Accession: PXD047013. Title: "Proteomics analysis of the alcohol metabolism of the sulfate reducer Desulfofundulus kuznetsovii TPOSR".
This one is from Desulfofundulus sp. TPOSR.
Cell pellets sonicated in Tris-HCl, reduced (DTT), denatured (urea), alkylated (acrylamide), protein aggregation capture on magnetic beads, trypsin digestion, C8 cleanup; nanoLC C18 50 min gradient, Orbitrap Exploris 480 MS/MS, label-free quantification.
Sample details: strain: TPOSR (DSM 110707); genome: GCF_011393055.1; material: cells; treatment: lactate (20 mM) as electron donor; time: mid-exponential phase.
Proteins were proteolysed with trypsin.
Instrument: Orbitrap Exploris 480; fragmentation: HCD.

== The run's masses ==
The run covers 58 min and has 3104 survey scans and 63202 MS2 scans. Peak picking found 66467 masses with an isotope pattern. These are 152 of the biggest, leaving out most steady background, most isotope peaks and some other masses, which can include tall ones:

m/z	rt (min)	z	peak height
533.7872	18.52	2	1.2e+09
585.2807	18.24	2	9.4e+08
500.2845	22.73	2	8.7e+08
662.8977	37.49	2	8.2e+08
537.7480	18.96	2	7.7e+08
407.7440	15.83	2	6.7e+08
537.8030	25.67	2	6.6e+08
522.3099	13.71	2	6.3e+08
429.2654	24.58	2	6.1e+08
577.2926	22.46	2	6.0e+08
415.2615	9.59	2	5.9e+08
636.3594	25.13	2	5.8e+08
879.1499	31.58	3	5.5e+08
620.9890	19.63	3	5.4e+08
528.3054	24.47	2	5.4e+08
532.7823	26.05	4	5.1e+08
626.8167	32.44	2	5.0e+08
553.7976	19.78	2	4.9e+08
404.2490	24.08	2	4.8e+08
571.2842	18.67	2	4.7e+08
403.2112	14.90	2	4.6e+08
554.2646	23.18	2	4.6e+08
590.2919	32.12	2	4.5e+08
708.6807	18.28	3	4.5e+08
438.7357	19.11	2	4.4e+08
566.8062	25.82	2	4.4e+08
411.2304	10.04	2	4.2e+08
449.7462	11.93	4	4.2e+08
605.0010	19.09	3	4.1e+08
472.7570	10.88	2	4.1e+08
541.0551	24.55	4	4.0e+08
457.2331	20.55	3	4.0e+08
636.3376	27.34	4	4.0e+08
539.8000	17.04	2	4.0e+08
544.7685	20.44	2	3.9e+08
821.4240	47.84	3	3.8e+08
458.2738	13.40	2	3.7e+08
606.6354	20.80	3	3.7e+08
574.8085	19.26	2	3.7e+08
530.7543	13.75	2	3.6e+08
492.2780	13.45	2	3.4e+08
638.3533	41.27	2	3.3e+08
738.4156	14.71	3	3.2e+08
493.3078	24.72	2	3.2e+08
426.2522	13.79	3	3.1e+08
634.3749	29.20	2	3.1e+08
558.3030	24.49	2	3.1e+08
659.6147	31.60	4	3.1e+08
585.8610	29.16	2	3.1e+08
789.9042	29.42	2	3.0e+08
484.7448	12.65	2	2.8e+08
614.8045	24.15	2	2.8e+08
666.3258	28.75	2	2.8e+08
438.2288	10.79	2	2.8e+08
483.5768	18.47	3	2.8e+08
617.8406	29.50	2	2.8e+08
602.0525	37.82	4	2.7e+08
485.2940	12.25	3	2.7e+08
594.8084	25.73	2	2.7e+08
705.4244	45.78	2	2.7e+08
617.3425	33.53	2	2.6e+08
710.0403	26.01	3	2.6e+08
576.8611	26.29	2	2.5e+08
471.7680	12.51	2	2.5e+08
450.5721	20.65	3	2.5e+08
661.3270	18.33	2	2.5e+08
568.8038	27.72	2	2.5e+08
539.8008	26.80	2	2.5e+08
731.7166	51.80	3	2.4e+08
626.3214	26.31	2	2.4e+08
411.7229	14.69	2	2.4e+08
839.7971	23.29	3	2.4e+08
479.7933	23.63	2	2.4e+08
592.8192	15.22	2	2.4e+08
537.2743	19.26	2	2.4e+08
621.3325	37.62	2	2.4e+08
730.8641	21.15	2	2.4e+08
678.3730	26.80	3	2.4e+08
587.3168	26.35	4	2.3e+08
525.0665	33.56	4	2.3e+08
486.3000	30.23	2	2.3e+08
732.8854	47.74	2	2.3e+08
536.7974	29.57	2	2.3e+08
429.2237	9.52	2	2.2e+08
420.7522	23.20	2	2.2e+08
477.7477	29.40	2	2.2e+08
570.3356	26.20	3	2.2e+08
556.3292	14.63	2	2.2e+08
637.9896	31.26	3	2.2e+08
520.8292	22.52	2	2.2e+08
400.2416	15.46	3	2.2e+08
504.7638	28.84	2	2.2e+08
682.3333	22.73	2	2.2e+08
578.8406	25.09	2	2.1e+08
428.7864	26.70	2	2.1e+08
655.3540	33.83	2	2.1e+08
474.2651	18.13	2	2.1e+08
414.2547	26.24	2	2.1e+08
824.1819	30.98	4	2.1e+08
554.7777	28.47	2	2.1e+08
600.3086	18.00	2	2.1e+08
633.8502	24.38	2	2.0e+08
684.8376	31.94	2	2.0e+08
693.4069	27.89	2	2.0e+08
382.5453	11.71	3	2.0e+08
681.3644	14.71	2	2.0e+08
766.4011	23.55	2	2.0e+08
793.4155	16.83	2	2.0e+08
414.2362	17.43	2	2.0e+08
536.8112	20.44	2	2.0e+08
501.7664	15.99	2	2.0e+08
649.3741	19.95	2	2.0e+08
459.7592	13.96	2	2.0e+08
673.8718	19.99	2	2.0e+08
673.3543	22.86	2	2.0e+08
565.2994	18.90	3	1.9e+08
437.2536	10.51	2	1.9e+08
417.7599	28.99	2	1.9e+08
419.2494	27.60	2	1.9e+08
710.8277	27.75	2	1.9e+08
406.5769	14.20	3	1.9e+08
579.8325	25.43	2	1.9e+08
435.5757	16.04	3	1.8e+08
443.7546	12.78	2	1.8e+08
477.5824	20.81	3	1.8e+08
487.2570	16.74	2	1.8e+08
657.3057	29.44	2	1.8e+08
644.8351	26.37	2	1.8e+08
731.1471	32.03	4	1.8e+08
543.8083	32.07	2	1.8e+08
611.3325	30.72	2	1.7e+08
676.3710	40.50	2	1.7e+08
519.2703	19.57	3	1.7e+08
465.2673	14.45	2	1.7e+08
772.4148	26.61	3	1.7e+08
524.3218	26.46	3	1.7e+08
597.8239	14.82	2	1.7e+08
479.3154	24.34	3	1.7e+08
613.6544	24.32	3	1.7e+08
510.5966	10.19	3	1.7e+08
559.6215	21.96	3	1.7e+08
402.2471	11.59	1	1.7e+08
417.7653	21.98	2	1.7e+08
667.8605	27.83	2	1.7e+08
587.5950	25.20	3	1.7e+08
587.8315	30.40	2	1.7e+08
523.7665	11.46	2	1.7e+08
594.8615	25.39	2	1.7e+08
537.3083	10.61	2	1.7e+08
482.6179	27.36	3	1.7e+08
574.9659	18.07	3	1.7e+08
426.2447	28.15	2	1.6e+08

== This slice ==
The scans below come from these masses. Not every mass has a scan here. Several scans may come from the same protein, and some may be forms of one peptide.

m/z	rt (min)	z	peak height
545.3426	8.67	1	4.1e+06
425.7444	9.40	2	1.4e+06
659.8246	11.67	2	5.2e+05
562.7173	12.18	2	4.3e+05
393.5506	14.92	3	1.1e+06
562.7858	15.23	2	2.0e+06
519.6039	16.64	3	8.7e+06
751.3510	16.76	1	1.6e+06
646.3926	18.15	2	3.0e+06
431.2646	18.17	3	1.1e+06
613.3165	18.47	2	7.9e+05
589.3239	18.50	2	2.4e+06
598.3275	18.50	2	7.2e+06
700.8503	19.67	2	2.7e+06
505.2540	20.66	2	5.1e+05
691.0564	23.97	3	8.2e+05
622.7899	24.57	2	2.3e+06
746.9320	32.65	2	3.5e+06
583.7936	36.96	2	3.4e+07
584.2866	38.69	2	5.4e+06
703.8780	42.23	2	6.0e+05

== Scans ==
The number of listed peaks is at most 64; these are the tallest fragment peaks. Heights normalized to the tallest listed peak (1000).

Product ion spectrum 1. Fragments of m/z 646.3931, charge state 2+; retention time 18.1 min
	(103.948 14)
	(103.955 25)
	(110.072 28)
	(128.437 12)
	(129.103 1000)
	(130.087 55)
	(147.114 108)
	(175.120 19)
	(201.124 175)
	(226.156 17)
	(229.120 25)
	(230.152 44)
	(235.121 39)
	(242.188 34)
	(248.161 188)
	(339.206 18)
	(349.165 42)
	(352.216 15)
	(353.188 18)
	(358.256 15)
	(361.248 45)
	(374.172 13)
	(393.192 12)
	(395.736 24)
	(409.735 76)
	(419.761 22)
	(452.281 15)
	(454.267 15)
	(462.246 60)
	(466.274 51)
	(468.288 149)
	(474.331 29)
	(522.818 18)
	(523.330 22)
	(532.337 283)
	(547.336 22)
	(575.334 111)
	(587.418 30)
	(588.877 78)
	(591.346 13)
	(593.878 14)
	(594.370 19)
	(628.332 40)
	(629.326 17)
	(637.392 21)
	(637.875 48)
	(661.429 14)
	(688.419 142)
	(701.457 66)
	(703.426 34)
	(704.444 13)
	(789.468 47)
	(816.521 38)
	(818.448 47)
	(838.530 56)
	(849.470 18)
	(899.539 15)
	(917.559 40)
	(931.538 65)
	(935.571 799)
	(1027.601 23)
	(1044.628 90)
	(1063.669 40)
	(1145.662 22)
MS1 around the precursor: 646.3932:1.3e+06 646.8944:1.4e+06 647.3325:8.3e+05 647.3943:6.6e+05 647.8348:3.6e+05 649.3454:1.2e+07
Match: DIKPHNILITK
Certainty: 0.80
Also possible: DIKPHNILLTK [0.15]
I/L variants: identical fragment masses.
Matched peaks under the best match: 110.072 (imm(H)); 129.103 (y(1)-H2O); 130.087 (y(1)-NH3); 147.114 (y(1)); 201.124 (a(2)); 226.156 (int(KP)); 229.120 (b(2)); 230.152 (y(2)-H2O); 235.121 (int(PH)); 242.188 (int(IK)); 248.161 (y(2)); 339.206 (b(3)-H2O); 349.165 (int(PHN)); 353.188 (b(6)^2+); 361.248 (y(3)); 409.735 (b(7)^2+); 419.761 (y(7)^2+); 454.267 (b(4)); 462.246 (int(PHNI)); 466.274 (b(8)^2+); 468.288 (y(8)^2+); 474.331 (y(4)); 522.818 (b(9)^2+); 523.330 (y(9)-H2O^2+); 532.337 (y(9)^2+); 575.334 (int(PHNIL)); 587.418 (y(5)); 588.877 (y(10)^2+); 637.392 (precursor-H2O^2+); 637.875 (precursor-NH3^2+); 688.419 (int(PHNILI)); 701.457 (y(6)); 818.448 (b(7)); 838.530 (y(7)); 917.559 (y(8)-H2O); 931.538 (b(8)); 935.571 (y(8)); 1027.601 (b(9)-NH3); 1044.628 (b(9)); 1063.669 (y(9)); 1145.662 (b(10))

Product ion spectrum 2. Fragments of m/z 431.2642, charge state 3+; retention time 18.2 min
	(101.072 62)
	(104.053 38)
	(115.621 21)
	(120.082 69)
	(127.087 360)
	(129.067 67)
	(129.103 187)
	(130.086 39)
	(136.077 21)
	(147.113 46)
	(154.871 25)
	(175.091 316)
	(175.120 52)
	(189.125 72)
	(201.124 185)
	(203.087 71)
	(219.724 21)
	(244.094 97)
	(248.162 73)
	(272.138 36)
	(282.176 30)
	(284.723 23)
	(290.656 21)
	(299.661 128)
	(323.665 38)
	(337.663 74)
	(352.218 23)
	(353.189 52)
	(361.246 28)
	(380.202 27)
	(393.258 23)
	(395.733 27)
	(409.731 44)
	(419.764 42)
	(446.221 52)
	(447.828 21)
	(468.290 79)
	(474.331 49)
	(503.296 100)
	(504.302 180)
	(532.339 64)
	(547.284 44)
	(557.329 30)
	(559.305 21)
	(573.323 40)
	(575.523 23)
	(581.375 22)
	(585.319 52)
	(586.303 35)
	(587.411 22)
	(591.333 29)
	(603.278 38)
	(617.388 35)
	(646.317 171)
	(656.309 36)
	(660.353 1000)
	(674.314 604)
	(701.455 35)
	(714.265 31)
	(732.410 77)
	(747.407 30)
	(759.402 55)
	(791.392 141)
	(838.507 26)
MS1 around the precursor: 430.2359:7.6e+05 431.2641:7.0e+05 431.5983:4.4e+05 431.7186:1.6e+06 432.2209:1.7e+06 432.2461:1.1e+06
Match: DIKPHNILITK
Certainty: 0.80
Also possible: DIKPHNILLTK [0.15]
I/L variants: identical fragment masses.
Matched peaks under the best match: 129.103 (y(1)-H2O); 130.086 (y(1)-NH3); 147.113 (y(1)); 201.124 (a(2)); 248.162 (y(2)); 353.189 (b(6)^2+); 361.246 (y(3)); 409.731 (b(7)^2+); 419.764 (y(7)^2+); 468.290 (y(8)^2+); 474.331 (y(4)); 532.339 (y(9)^2+); 573.323 (b(5)-H2O); 587.411 (y(5)); 591.333 (b(5)); 701.455 (y(6)); 838.507 (y(7))

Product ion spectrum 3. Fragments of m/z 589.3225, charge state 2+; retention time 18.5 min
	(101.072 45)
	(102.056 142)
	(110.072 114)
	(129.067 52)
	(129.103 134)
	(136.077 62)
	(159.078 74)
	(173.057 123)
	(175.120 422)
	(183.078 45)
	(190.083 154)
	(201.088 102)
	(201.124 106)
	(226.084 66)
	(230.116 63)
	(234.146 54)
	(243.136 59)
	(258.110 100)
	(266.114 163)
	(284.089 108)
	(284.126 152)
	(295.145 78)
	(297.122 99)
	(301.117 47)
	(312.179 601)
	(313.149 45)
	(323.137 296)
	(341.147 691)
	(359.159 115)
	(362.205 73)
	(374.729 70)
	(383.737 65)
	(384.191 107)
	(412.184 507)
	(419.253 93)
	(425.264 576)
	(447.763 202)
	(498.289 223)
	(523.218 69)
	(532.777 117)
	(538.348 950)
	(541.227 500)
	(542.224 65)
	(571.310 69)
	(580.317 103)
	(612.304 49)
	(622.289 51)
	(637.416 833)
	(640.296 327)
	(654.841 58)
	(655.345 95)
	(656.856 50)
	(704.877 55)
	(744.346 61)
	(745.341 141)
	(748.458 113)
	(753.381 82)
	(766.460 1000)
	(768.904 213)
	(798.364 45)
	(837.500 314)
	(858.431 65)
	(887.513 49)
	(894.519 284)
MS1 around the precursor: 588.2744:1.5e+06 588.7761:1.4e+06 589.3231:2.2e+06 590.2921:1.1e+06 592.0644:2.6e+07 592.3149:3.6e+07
Match: (pyro)-EATGAEVLIHR
Certainty: 0.75
Matched peaks: 101.072 (int(GA-CO)); 102.056 (imm(E)); 110.072 (imm(H)); 129.067 (int(GA)); 159.078 (int(TG)); 175.120 (y(1)); 183.078 (b(2)); 201.088 (int(AE)); 230.116 (int(ATG)); 258.110 (int(GAE)); 266.114 (b(3)-H2O); 284.126 (b(3)); 312.179 (y(2)); 323.137 (b(4)-H2O); 341.147 (b(4)); 359.159 (int(TGAE)); 374.729 (y(6)-H2O^2+); 383.737 (y(6)^2+); 384.191 (a(5)); 412.184 (b(5)); 419.253 (y(7)^2+); 425.264 (y(3)); 447.763 (y(8)^2+); 498.289 (y(9)^2+); 523.218 (b(6)-H2O); 538.348 (y(4)); 541.227 (b(6)); 580.317 (precursor-H2O^2+); 612.304 (a(7)); 622.289 (b(7)-H2O); 637.416 (y(5)); 640.296 (b(7)); 753.381 (b(8)); 766.460 (y(6)); 837.500 (y(7)); 894.519 (y(8))

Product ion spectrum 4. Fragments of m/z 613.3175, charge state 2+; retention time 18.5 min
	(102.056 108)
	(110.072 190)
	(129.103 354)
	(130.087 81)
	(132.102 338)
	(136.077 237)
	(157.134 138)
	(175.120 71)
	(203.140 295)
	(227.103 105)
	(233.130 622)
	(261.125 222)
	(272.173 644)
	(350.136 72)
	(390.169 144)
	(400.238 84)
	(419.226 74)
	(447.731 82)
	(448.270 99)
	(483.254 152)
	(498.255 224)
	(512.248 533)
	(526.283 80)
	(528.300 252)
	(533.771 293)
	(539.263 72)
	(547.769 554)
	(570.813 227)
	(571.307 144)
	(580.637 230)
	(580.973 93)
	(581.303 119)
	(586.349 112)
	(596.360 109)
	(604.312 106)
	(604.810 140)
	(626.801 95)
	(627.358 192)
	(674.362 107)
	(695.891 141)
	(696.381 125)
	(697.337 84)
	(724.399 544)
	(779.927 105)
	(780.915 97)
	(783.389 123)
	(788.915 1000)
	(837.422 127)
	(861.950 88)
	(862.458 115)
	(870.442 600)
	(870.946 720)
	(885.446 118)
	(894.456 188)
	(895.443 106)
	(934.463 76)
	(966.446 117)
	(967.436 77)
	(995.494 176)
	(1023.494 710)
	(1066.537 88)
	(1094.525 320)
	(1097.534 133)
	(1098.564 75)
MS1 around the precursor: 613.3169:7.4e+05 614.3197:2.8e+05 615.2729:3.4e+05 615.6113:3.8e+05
Match: KYRPEYGEAL
Certainty: 0.99
Matched peaks: 102.056 (imm(E)); 132.102 (y(1)); 136.077 (imm(Y)); 203.140 (y(2)); 350.136 (int(EYG)); 390.169 (int(PEY)); 447.731 (b(7)^2+); 448.270 (b(3)); 512.248 (b(8)^2+); 528.300 (b(4)-NH3); 539.263 (b(9)-NH3^2+); 547.769 (b(9)^2+); 604.312 (precursor-H2O^2+); 604.810 (precursor-NH3^2+); 674.362 (b(5)); 837.422 (b(6)); 894.456 (b(7)); 934.463 (y(8)); 995.494 (a(8)); 1023.494 (b(8)); 1066.537 (a(9)); 1094.525 (b(9)); 1097.534 (y(9))

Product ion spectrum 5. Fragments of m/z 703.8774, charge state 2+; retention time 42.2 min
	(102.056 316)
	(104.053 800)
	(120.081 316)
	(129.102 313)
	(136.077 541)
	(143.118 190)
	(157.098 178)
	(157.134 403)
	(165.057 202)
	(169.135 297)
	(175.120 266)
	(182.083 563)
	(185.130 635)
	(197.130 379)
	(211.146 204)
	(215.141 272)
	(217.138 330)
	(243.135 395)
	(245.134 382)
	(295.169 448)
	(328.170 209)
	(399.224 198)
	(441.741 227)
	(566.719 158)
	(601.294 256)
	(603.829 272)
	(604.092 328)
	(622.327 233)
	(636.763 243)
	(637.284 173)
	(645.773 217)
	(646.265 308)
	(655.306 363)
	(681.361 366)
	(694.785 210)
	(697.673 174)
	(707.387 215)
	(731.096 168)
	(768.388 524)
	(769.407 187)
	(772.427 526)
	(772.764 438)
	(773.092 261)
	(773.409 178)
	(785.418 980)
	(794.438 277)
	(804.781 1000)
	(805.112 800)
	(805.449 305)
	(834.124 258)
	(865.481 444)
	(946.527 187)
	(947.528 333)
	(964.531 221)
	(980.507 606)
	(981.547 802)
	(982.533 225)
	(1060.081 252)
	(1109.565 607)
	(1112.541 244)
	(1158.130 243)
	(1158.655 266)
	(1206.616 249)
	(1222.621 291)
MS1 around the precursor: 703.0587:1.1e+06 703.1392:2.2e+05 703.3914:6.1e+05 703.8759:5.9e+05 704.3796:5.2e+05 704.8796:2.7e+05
Match: LALEDALYTLER
Certainty: 0.90
Matched peaks: 102.056 (imm(E)); 136.077 (imm(Y)); 157.134 (a(2)); 175.120 (y(1)); 185.130 (b(2)); 681.361 (y(5)); 794.438 (y(6)); 865.481 (y(7)); 980.507 (y(8)); 1109.565 (y(9)); 1222.621 (y(10))

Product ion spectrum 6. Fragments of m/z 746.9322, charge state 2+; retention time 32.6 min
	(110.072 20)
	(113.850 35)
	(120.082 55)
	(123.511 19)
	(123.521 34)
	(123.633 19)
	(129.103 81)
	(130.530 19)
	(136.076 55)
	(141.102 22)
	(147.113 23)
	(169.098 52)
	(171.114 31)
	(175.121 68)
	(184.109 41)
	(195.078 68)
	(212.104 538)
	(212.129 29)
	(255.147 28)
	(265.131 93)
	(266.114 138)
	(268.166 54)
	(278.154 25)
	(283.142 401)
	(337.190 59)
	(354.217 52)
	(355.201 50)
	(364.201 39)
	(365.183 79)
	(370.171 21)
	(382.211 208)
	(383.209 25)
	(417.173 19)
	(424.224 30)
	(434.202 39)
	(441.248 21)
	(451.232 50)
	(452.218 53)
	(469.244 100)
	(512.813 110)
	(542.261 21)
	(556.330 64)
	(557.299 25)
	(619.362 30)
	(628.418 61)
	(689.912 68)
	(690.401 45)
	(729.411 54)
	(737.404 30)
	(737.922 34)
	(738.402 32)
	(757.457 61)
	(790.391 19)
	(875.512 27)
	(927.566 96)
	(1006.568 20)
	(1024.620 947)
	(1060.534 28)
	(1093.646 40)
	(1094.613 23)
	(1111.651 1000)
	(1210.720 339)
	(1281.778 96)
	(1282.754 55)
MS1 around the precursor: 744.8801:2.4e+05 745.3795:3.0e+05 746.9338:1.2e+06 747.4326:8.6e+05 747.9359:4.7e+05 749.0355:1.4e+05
Match: no reliable match

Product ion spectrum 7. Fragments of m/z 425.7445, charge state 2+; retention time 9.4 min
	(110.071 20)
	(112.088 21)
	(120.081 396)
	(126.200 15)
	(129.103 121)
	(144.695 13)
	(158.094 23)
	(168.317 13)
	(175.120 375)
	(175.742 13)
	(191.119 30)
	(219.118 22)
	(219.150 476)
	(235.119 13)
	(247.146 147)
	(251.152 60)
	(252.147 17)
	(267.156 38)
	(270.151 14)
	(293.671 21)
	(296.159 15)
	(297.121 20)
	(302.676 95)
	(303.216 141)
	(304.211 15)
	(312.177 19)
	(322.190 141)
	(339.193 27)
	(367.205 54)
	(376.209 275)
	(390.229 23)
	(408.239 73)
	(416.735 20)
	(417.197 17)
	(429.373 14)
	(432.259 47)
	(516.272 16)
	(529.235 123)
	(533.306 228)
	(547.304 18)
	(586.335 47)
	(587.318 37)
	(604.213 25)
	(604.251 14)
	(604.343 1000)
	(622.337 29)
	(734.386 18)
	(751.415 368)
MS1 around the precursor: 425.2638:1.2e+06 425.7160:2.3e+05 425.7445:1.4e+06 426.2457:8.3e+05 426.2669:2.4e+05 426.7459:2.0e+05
Match: VFATEKR
Certainty: 0.99
Matched peaks: 112.088 (imm(R-NH3)); 120.081 (imm(F)); 158.094 (y(1)-NH3); 175.120 (y(1)); 219.150 (a(2)); 247.146 (b(2)); 267.156 (y(4)^2+); 293.671 (y(5)-H2O^2+); 302.676 (y(5)^2+); 303.216 (y(2)); 367.205 (y(6)-H2O^2+); 376.209 (y(6)^2+); 416.735 (precursor-H2O^2+); 432.259 (y(3)); 533.306 (y(4)); 586.335 (y(5)-H2O); 587.318 (y(5)-NH3); 604.343 (y(5)); 734.386 (y(6)-NH3); 751.415 (y(6))

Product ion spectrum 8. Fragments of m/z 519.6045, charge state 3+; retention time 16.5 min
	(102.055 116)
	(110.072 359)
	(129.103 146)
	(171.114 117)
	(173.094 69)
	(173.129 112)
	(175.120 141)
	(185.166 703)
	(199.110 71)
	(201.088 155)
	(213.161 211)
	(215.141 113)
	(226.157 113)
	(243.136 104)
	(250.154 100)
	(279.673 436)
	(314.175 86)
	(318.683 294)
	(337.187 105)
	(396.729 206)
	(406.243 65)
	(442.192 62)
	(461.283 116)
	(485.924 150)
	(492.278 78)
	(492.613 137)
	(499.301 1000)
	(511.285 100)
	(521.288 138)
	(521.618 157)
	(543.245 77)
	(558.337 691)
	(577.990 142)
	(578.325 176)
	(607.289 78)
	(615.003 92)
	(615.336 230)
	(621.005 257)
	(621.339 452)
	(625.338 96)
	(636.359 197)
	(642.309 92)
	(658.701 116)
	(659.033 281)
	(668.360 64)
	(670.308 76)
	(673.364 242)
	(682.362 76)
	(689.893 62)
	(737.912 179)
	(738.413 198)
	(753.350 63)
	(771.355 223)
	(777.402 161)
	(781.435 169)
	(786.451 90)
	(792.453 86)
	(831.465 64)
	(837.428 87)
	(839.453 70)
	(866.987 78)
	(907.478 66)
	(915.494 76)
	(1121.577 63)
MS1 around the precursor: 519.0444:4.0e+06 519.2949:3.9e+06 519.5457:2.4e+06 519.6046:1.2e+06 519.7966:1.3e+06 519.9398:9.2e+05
Match: TPQDTVEIDPTGKR
Certainty: 0.99
Matched peaks: 102.055 (imm(E)); 171.114 (a(2)); 175.120 (y(1)); 199.110 (b(2)); 279.673 (y(5)^2+); 337.187 (y(6)^2+); 442.192 (b(4)); 461.283 (y(4)); 485.924 (y(13)^3+); 543.245 (b(5)); 558.337 (y(5)); 642.309 (b(6)); 670.308 (int(PQDTVE)); 673.364 (y(6)); 753.350 (b(7)-H2O); 771.355 (b(7)); 786.451 (y(7)); 915.494 (y(8))
Another precursor seems to contribute: VLEAVSPKKDVDGVHPINR (4+, m/z 519.04): 213.161 (b(2)); 499.301 (y(4)); 636.359 (y(5)); 792.453 (y(7)); 907.478 (y(8)); 1121.577 (y(10))

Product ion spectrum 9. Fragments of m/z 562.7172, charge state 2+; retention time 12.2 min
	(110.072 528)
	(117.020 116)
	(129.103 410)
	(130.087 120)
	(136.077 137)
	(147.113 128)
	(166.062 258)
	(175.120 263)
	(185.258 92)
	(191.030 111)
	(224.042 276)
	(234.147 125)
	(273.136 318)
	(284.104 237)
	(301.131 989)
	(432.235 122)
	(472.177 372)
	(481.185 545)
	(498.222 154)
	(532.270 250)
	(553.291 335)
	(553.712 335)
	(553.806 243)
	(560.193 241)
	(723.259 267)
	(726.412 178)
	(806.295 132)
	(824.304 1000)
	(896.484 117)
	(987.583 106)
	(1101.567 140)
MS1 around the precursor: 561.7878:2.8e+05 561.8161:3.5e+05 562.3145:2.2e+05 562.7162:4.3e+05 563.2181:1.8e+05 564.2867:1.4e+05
Match: not identified

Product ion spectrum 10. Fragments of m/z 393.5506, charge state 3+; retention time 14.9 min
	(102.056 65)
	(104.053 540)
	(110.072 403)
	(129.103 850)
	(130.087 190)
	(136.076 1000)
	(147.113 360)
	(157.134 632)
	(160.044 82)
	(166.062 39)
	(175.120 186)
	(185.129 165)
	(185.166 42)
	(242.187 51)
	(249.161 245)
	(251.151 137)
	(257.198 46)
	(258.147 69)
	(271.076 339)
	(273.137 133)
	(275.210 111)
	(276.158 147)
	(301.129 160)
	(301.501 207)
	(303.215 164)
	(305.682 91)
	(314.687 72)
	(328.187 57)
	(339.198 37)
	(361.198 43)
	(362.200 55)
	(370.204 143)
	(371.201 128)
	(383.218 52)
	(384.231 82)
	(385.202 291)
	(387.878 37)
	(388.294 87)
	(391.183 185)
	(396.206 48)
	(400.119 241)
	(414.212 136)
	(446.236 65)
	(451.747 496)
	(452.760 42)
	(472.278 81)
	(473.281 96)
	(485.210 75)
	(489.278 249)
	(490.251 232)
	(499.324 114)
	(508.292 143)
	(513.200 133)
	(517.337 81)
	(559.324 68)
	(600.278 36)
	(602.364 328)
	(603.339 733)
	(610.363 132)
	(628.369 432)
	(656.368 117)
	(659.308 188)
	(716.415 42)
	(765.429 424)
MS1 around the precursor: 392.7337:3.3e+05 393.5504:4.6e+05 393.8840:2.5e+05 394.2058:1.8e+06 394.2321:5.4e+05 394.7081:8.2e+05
Match: YLHYLGEKR
Certainty: 0.99
Matched peaks: 102.056 (imm(E)); 110.072 (imm(H)); 136.076 (imm(Y)); 175.120 (y(1)); 249.161 (a(2)); 301.501 (y(7)^3+); 303.215 (y(2)); 339.198 (y(8)^3+); 383.218 (y(6)^2+); 387.878 (precursor-NH3^3+); 396.206 (b(3)-H2O); 414.212 (b(3)); 451.747 (y(7)^2+); 489.278 (y(4)); 508.292 (y(8)^2+); 602.364 (y(5)); 765.429 (y(6))

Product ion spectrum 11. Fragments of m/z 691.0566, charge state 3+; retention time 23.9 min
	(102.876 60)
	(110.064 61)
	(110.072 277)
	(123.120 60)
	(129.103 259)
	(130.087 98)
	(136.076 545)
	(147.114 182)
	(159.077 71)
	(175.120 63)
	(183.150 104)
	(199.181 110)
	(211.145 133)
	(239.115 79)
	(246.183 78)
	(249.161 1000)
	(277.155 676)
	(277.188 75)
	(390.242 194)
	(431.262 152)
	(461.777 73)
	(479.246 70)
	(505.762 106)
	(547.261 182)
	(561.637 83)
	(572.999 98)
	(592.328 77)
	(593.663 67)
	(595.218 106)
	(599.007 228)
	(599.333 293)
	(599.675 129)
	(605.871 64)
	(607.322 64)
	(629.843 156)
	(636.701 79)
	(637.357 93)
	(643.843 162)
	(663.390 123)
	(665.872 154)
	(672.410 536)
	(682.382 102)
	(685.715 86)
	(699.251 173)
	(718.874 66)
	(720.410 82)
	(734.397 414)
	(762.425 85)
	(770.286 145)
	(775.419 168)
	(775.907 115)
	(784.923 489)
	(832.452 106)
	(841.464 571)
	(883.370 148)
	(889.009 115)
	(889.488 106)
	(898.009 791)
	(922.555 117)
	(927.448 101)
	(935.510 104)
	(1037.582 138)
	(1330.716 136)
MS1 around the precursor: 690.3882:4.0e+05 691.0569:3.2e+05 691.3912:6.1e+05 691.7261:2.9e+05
Match: YIILTHGHVDHIGALGQVK
Certainty: 0.99
Matched peaks: 110.072 (imm(H)); 129.103 (y(1)-H2O); 130.087 (y(1)-NH3); 136.076 (imm(Y)); 147.114 (y(1)); 239.115 (int(TH)); 246.183 (y(2)); 249.161 (a(2)); 277.155 (b(2)); 390.242 (b(3)); 431.262 (y(4)); 461.777 (y(9)^2+); 599.007 (y(17)^3+); 636.701 (y(18)^3+); 637.357 (y(12)^2+); 643.843 (b(11)^2+); 665.872 (y(13)^2+); 672.410 (y(7)); 734.397 (y(14)^2+); 775.907 (y(15)-H2O^2+); 784.923 (y(15)^2+); 832.452 (y(16)-H2O^2+); 841.464 (y(16)^2+); 889.009 (y(17)-H2O^2+); 889.488 (y(17)-NH3^2+); 898.009 (y(17)^2+); 922.555 (y(9)); 935.510 (b(8)); 1037.582 (y(10)); 1330.716 (y(13))

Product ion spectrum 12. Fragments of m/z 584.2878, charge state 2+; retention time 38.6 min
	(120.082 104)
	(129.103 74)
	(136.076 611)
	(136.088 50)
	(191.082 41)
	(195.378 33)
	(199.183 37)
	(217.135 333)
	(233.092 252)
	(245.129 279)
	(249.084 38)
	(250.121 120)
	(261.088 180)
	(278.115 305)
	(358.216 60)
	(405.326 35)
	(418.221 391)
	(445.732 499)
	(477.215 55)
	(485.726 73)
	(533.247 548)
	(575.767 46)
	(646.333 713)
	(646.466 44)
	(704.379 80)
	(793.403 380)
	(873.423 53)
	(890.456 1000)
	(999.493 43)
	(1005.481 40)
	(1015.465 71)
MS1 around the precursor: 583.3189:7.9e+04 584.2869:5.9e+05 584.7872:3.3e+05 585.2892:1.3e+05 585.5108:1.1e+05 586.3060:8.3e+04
Match: YNPFLN(deam)GRW
Certainty: 0.99
Matched peaks: 120.082 (imm(F)); 136.076 (imm(Y)); 217.135 (int(PF-CO)); 245.129 (int(PF)); 250.121 (a(2)); 261.088 (b(2)-NH3); 278.115 (b(2)); 358.216 (int(PFL)); 418.221 (y(3)); 445.732 (y(7)^2+); 533.247 (y(4)); 575.767 (precursor-NH3^2+); 646.333 (y(5)); 793.403 (y(6)); 873.423 (y(7)-NH3); 890.456 (y(7))

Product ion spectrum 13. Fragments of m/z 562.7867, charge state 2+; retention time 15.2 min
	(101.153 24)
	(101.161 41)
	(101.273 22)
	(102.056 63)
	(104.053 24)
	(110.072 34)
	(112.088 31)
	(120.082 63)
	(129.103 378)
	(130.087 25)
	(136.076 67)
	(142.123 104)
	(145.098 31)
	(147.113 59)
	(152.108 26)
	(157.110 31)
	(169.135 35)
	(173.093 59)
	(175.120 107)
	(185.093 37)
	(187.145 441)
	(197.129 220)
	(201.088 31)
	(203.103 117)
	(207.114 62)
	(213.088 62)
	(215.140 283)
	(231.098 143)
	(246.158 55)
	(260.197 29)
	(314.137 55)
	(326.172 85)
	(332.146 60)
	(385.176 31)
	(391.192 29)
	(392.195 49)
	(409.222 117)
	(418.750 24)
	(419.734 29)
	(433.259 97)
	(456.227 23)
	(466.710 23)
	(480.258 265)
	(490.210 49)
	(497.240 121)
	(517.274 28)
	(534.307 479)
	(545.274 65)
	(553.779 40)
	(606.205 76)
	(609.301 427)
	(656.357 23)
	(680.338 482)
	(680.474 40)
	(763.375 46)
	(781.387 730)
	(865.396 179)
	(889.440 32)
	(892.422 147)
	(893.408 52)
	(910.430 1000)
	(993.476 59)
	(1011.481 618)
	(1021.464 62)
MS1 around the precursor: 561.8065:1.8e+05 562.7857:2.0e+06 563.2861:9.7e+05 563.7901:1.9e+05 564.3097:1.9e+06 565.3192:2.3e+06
Match: ITETAEAYAR
Certainty: 0.99
Matched peaks: 102.056 (imm(E)); 112.088 (imm(R-NH3)); 136.076 (imm(Y)); 145.098 (int(TA-CO)); 157.110 (y(1)-H2O); 173.093 (int(TA)); 175.120 (y(1)); 187.145 (a(2)); 197.129 (b(2)-H2O); 201.088 (int(AE)); 203.103 (int(TE-CO)); 213.088 (int(TE-H2O)); 215.140 (b(2)); 231.098 (int(TE)); 246.158 (y(2)); 314.137 (int(TET-H2O)); 326.172 (b(3)-H2O); 332.146 (int(TET)); 392.195 (y(3)-NH3); 409.222 (y(3)); 480.258 (y(4)); 497.240 (y(9)-H2O^2+); 553.779 (precursor-H2O^2+); 609.301 (y(5)); 680.338 (y(6)); 763.375 (y(7)-H2O); 781.387 (y(7)); 892.422 (y(8)-H2O); 893.408 (y(8)-NH3); 910.430 (y(8)); 993.476 (y(9)-H2O); 1011.481 (y(9))

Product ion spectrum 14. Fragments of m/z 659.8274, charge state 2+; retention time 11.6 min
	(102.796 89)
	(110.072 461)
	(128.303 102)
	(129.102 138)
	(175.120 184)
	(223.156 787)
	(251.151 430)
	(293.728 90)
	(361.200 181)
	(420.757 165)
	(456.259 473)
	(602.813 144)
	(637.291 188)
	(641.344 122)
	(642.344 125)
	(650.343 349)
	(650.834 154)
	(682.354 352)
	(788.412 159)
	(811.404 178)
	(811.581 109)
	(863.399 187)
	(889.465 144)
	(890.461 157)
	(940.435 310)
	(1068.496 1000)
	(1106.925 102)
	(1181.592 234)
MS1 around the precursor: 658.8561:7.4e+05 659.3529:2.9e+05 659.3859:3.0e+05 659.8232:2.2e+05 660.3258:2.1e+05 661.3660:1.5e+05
Match: HIQEEPEPPSR
Certainty: 0.99
Matched peaks: 110.072 (imm(H)); 175.120 (y(1)); 223.156 (a(2)); 251.151 (b(2)); 361.200 (b(3)-H2O); 456.259 (y(4)); 637.291 (b(5)); 682.354 (y(6)); 811.404 (y(7)); 863.399 (b(7)); 940.435 (y(8)); 1068.496 (y(9)); 1181.592 (y(10))

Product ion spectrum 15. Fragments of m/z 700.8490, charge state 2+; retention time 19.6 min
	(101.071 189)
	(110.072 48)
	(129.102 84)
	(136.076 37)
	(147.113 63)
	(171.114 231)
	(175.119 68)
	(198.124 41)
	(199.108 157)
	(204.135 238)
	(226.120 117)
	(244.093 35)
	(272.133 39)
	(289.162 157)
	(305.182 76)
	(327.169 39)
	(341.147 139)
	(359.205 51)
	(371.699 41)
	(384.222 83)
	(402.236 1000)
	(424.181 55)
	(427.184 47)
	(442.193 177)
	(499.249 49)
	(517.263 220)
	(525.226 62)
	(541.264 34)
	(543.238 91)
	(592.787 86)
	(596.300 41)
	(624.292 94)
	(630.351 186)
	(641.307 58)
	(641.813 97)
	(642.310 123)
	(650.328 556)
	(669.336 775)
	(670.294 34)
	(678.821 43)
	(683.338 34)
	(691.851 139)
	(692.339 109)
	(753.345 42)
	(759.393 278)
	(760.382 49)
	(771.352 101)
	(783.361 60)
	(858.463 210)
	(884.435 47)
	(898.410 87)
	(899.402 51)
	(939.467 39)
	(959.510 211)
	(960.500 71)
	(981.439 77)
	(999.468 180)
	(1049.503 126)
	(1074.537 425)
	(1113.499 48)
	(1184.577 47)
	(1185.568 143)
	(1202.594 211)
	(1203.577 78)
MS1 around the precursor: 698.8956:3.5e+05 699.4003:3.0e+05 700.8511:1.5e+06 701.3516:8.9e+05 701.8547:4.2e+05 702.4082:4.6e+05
Relative to scan 8, this peptide measures about 156.11 Da lighter. The peaks in common include that scan's b(2), b(4), b(5), b(6) and b(7). Shifted by that mass: that scan's y(4) to 305.182 (y(3) here), y(5) to 402.236 (y(4) here), y(6) to 517.263 (y(5) here), y(7) to 630.351 (y(6) here), y(8) to 759.393 (y(7) here).
Match: TPQDTVEIDPTGK
Certainty: 0.90
Matched peaks: 101.071 (imm(Q)); 129.102 (y(1)-H2O); 147.113 (y(1)); 171.114 (a(2)); 198.124 (int(PQ-CO)); 199.108 (b(2)); 204.135 (y(2)); 226.120 (int(PQ)); 244.093 (int(QD)); 305.182 (y(3)); 327.169 (b(3)); 341.147 (int(PQD)); 384.222 (y(4)-H2O); 402.236 (y(4)); 424.181 (b(4)-H2O); 442.193 (b(4)); 499.249 (y(5)-H2O); 517.263 (y(5)); 525.226 (b(5)-H2O); 541.264 (int(PQDTV)); 543.238 (b(5)); 592.787 (y(11)-H2O^2+); 624.292 (b(6)-H2O); 630.351 (y(6)); 641.813 (y(12)-NH3^2+); 642.310 (b(6)); 650.328 (y(12)^2+); 691.851 (precursor-H2O^2+); 692.339 (precursor-NH3^2+); 753.345 (b(7)-H2O); 759.393 (y(7)); 771.352 (b(7)); 858.463 (y(8)); 884.435 (b(8)); 959.510 (y(9)); 981.439 (b(9)-H2O); 999.468 (b(9)); 1074.537 (y(10)); 1184.577 (y(11)-H2O); 1185.568 (y(11)-NH3); 1202.594 (y(11))

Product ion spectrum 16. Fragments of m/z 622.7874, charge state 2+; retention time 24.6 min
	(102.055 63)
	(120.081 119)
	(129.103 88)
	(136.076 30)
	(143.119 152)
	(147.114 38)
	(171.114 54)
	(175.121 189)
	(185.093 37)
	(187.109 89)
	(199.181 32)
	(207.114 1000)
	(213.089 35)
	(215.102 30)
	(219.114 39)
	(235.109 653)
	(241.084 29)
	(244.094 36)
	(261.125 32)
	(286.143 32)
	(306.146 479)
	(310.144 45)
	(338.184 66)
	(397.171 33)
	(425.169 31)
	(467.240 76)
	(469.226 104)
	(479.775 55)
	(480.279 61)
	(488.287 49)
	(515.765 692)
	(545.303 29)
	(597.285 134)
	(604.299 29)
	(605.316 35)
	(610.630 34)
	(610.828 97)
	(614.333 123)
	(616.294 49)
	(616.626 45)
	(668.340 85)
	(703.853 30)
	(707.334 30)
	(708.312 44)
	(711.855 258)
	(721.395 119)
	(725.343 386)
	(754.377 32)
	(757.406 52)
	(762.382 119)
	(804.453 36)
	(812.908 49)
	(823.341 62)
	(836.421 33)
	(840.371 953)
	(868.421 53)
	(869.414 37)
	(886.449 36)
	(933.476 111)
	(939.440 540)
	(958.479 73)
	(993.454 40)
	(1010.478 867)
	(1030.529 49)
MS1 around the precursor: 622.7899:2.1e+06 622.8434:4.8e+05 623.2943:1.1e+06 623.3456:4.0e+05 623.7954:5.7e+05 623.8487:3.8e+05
Match: SFAVDQQMYR
Certainty: 0.90
Matched peaks: 120.081 (imm(F)); 136.076 (imm(Y)); 143.119 (int(AV-CO)); 171.114 (int(AV)); 175.121 (y(1)); 207.114 (a(2)); 219.114 (int(FA)); 235.109 (b(2)); 244.094 (int(DQ)); 286.143 (int(AVD)); 306.146 (b(3)); 338.184 (y(2)); 469.226 (y(3)); 597.285 (y(4)); 708.312 (y(5)-NH3); 725.343 (y(5)); 823.341 (y(6)-NH3); 840.371 (y(6)); 939.440 (y(7)); 993.454 (y(8)-NH3); 1010.478 (y(8))
Another precursor seems to contribute: DVPPDPIYNSK (2+, m/z 622.81): 147.114 (y(1)); 215.102 (b(2)); 721.395 (y(6)); 836.421 (y(7)); 933.476 (y(8)); 1030.529 (y(9))

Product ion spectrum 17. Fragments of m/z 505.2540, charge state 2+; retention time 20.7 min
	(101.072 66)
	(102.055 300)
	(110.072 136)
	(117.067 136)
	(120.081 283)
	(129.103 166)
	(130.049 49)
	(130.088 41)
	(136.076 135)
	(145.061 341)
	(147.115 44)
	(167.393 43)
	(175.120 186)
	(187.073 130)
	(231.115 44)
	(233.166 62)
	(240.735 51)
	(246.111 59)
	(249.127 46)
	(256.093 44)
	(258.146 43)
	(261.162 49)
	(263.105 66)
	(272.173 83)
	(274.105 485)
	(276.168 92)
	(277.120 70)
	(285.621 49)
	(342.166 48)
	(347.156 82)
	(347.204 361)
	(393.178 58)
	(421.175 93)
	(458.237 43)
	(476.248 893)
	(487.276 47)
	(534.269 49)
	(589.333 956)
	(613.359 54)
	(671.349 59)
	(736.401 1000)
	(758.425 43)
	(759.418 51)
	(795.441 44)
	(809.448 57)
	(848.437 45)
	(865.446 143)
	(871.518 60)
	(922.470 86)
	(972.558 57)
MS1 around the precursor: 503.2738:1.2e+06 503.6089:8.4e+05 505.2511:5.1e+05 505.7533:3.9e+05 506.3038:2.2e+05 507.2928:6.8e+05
Match: SGEFLEATR
Certainty: 0.99
Matched peaks: 102.055 (imm(E)); 117.067 (a(2)); 120.081 (imm(F)); 145.061 (b(2)); 175.120 (y(1)); 187.073 (int(GE)); 233.166 (int(FL-CO)); 246.111 (a(3)); 249.127 (int(EF-CO)); 256.093 (b(3)-H2O); 261.162 (int(FL)); 274.105 (b(3)); 276.168 (y(2)); 277.120 (int(EF)); 347.204 (y(3)); 393.178 (a(4)); 421.175 (b(4)); 458.237 (y(4)-H2O); 476.248 (y(4)); 589.333 (y(5)); 736.401 (y(6)); 865.446 (y(7)); 922.470 (y(8))

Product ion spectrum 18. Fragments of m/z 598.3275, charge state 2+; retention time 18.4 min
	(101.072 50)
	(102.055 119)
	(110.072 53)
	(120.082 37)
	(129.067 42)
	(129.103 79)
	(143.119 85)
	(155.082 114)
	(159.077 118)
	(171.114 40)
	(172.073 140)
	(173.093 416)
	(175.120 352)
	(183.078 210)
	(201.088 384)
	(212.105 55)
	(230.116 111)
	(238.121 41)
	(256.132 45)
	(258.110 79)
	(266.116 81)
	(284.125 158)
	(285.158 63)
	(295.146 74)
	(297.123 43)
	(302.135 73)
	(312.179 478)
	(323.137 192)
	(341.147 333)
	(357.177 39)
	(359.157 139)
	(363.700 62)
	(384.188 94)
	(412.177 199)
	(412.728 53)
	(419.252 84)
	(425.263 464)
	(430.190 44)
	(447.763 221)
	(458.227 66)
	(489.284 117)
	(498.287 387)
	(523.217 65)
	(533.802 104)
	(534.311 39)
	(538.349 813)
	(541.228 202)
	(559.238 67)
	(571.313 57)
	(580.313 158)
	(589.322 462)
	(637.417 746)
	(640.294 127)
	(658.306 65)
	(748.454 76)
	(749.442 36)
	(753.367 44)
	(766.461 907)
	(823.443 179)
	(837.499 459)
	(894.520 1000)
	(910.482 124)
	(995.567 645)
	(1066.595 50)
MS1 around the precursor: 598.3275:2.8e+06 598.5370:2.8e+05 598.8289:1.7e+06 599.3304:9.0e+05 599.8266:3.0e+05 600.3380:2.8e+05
Match: EATGAEVLIHR
Certainty: 0.99
Matched peaks: 101.072 (int(GA-CO)); 102.055 (a(1)); 110.072 (imm(H)); 129.067 (int(GA)); 159.077 (int(TG)); 173.093 (a(2)); 175.120 (y(1)); 183.078 (b(2)-H2O); 201.088 (b(2)); 212.105 (int(ATG-H2O)); 230.116 (int(ATG)); 258.110 (int(GAE)); 284.125 (b(3)-H2O); 302.135 (b(3)); 312.179 (y(2)); 341.147 (b(4)-H2O); 357.177 (int(GAEV)); 359.157 (b(4)); 419.252 (y(7)^2+); 425.263 (y(3)); 447.763 (y(8)^2+); 489.284 (y(9)-H2O^2+); 498.287 (y(9)^2+); 533.802 (y(10)^2+); 538.349 (y(4)); 541.228 (b(6)-H2O); 559.238 (b(6)); 589.322 (precursor-H2O^2+); 637.417 (y(5)); 640.294 (b(7)-H2O); 658.306 (b(7)); 748.454 (y(6)-H2O); 766.461 (y(6)); 837.499 (y(7)); 894.520 (y(8)); 995.567 (y(9)); 1066.595 (y(10))

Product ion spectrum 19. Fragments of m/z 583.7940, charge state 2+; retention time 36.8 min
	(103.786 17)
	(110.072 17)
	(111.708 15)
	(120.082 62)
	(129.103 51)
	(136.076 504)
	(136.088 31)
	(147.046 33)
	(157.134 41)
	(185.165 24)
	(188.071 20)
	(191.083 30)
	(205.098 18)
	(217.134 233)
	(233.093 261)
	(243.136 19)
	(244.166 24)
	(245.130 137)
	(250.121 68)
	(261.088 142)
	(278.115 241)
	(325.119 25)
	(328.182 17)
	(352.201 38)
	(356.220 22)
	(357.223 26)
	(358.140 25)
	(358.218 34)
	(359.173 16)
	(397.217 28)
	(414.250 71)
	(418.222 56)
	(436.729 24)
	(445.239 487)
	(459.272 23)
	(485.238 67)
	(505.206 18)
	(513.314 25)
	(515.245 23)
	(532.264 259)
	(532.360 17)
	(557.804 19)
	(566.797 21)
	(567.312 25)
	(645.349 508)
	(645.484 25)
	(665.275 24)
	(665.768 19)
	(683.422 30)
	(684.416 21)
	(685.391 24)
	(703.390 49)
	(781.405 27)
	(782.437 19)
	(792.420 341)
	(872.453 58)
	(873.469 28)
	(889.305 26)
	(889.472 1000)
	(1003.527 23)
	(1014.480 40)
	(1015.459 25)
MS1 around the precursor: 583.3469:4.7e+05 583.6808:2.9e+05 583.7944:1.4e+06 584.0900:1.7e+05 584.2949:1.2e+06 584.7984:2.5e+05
Relative to scan 12, the neutral mass is about 0.99 Da lighter. The peaks in common include scan 12's b(2) and y(3). Shifted by that mass, divided by the ion's charge: scan 12's y(4) to 532.264, y(5) to 645.349, y(6) to 792.420, y(7) to 889.472, y(7)^2+ to 445.239.
Match: YNPFLNGRW
Certainty: 0.99
Matched peaks: 120.082 (imm(F)); 136.076 (imm(Y)); 205.098 (y(1)); 217.134 (int(PF-CO)); 245.130 (int(PF)); 250.121 (a(2)); 261.088 (b(2)-NH3); 278.115 (b(2)); 358.140 (b(3)-NH3); 359.173 (int(NPF)); 418.222 (y(3)); 436.729 (y(7)-NH3^2+); 445.239 (y(7)^2+); 505.206 (b(4)-NH3); 532.264 (y(4)); 645.349 (y(5)); 792.420 (y(6)); 872.453 (y(7)-NH3); 889.472 (y(7))

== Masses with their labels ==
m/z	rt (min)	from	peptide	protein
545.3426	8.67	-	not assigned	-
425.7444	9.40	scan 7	VFATEKR	Transposase (A0A1M6D6S1)
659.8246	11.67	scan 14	HIQEEPEPPSR	a variant or close relative of non-specific serine/threonine protein kinase (A0A1M6BP58)
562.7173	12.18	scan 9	not assigned	-
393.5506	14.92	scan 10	YLHYLGEKR	Transposase (A0A1M6D6S1)
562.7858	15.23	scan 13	ITETAEAYAR	a variant or close relative of Transposase (A0A1M6D6S1)
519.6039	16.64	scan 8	TPQDTVEIDPTGKR	YlxR domain-containing protein (A0A1M6B4R7)
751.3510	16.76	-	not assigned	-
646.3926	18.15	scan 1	DIKPHNILITK (I or L uncertain)	non-specific serine/threonine protein kinase (A0A1M6BP58)
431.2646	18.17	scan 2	DIKPHNILITK (I or L uncertain)	non-specific serine/threonine protein kinase (A0A1M6BP58)
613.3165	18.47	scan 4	KYRPEYGEAL	Transposase (A0A1M6D6S1)
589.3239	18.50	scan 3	(pyro)-EATGAEVLIHR (uncertain)	Glyoxylase, beta-lactamase superfamily II (A0A1M6IEQ9), if the peptide is right
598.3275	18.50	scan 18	EATGAEVLIHR	Glyoxylase, beta-lactamase superfamily II (A0A1M6IEQ9)
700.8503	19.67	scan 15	TPQDTVEIDPTGK	YlxR domain-containing protein (A0A1M6B4R7)
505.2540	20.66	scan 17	SGEFLEATR	Zinc-ribbon domain-containing protein (A0A1M6KQS1)
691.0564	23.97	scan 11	YIILTHGHVDHIGALGQVK	Glyoxylase, beta-lactamase superfamily II (A0A1M6IEQ9)
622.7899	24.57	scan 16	SFAVDQQMYR	Transposase (A0A1M6D6S1)
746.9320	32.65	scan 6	not assigned	-
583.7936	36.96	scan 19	YNPFLNGRW	Glyoxylase, beta-lactamase superfamily II (A0A1M6IEQ9)
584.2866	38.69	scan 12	YNPFLN(deam)GRW	Glyoxylase, beta-lactamase superfamily II (A0A1M6IEQ9)
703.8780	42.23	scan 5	LALEDALYTLER	a variant or close relative of Transposase (A0A1M6D6S1)

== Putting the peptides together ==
- Scans 1, 2 and 14: 2 peptides of non-specific serine/threonine protein kinase (SAMN02745219_00459, A0A1M6BP58, Desulfofundulus thermosubterraneus) or of its close relatives.
- Scans 4, 5, 7, 10, 13 and 16: 6 peptides of Transposase (SAMN02745219_00844, A0A1M6D6S1, Desulfofundulus thermosubterraneus) or of its close relatives.
- Scans 8 and 15: 2 peptides of YlxR domain-containing protein (SAMN02745219_00305, A0A1M6B4R7, Desulfofundulus thermosubterraneus). These scans cover residues 38-51 of its 96 residues.
- Scans 11, 12, 18 and 19: 3 peptides of Glyoxylase, beta-lactamase superfamily II (SAMN02745219_02307, A0A1M6IEQ9, Desulfofundulus thermosubterraneus). These scans cover residues 51-80 and 201-209 of its 209 residues. Scan 3 may belong here too.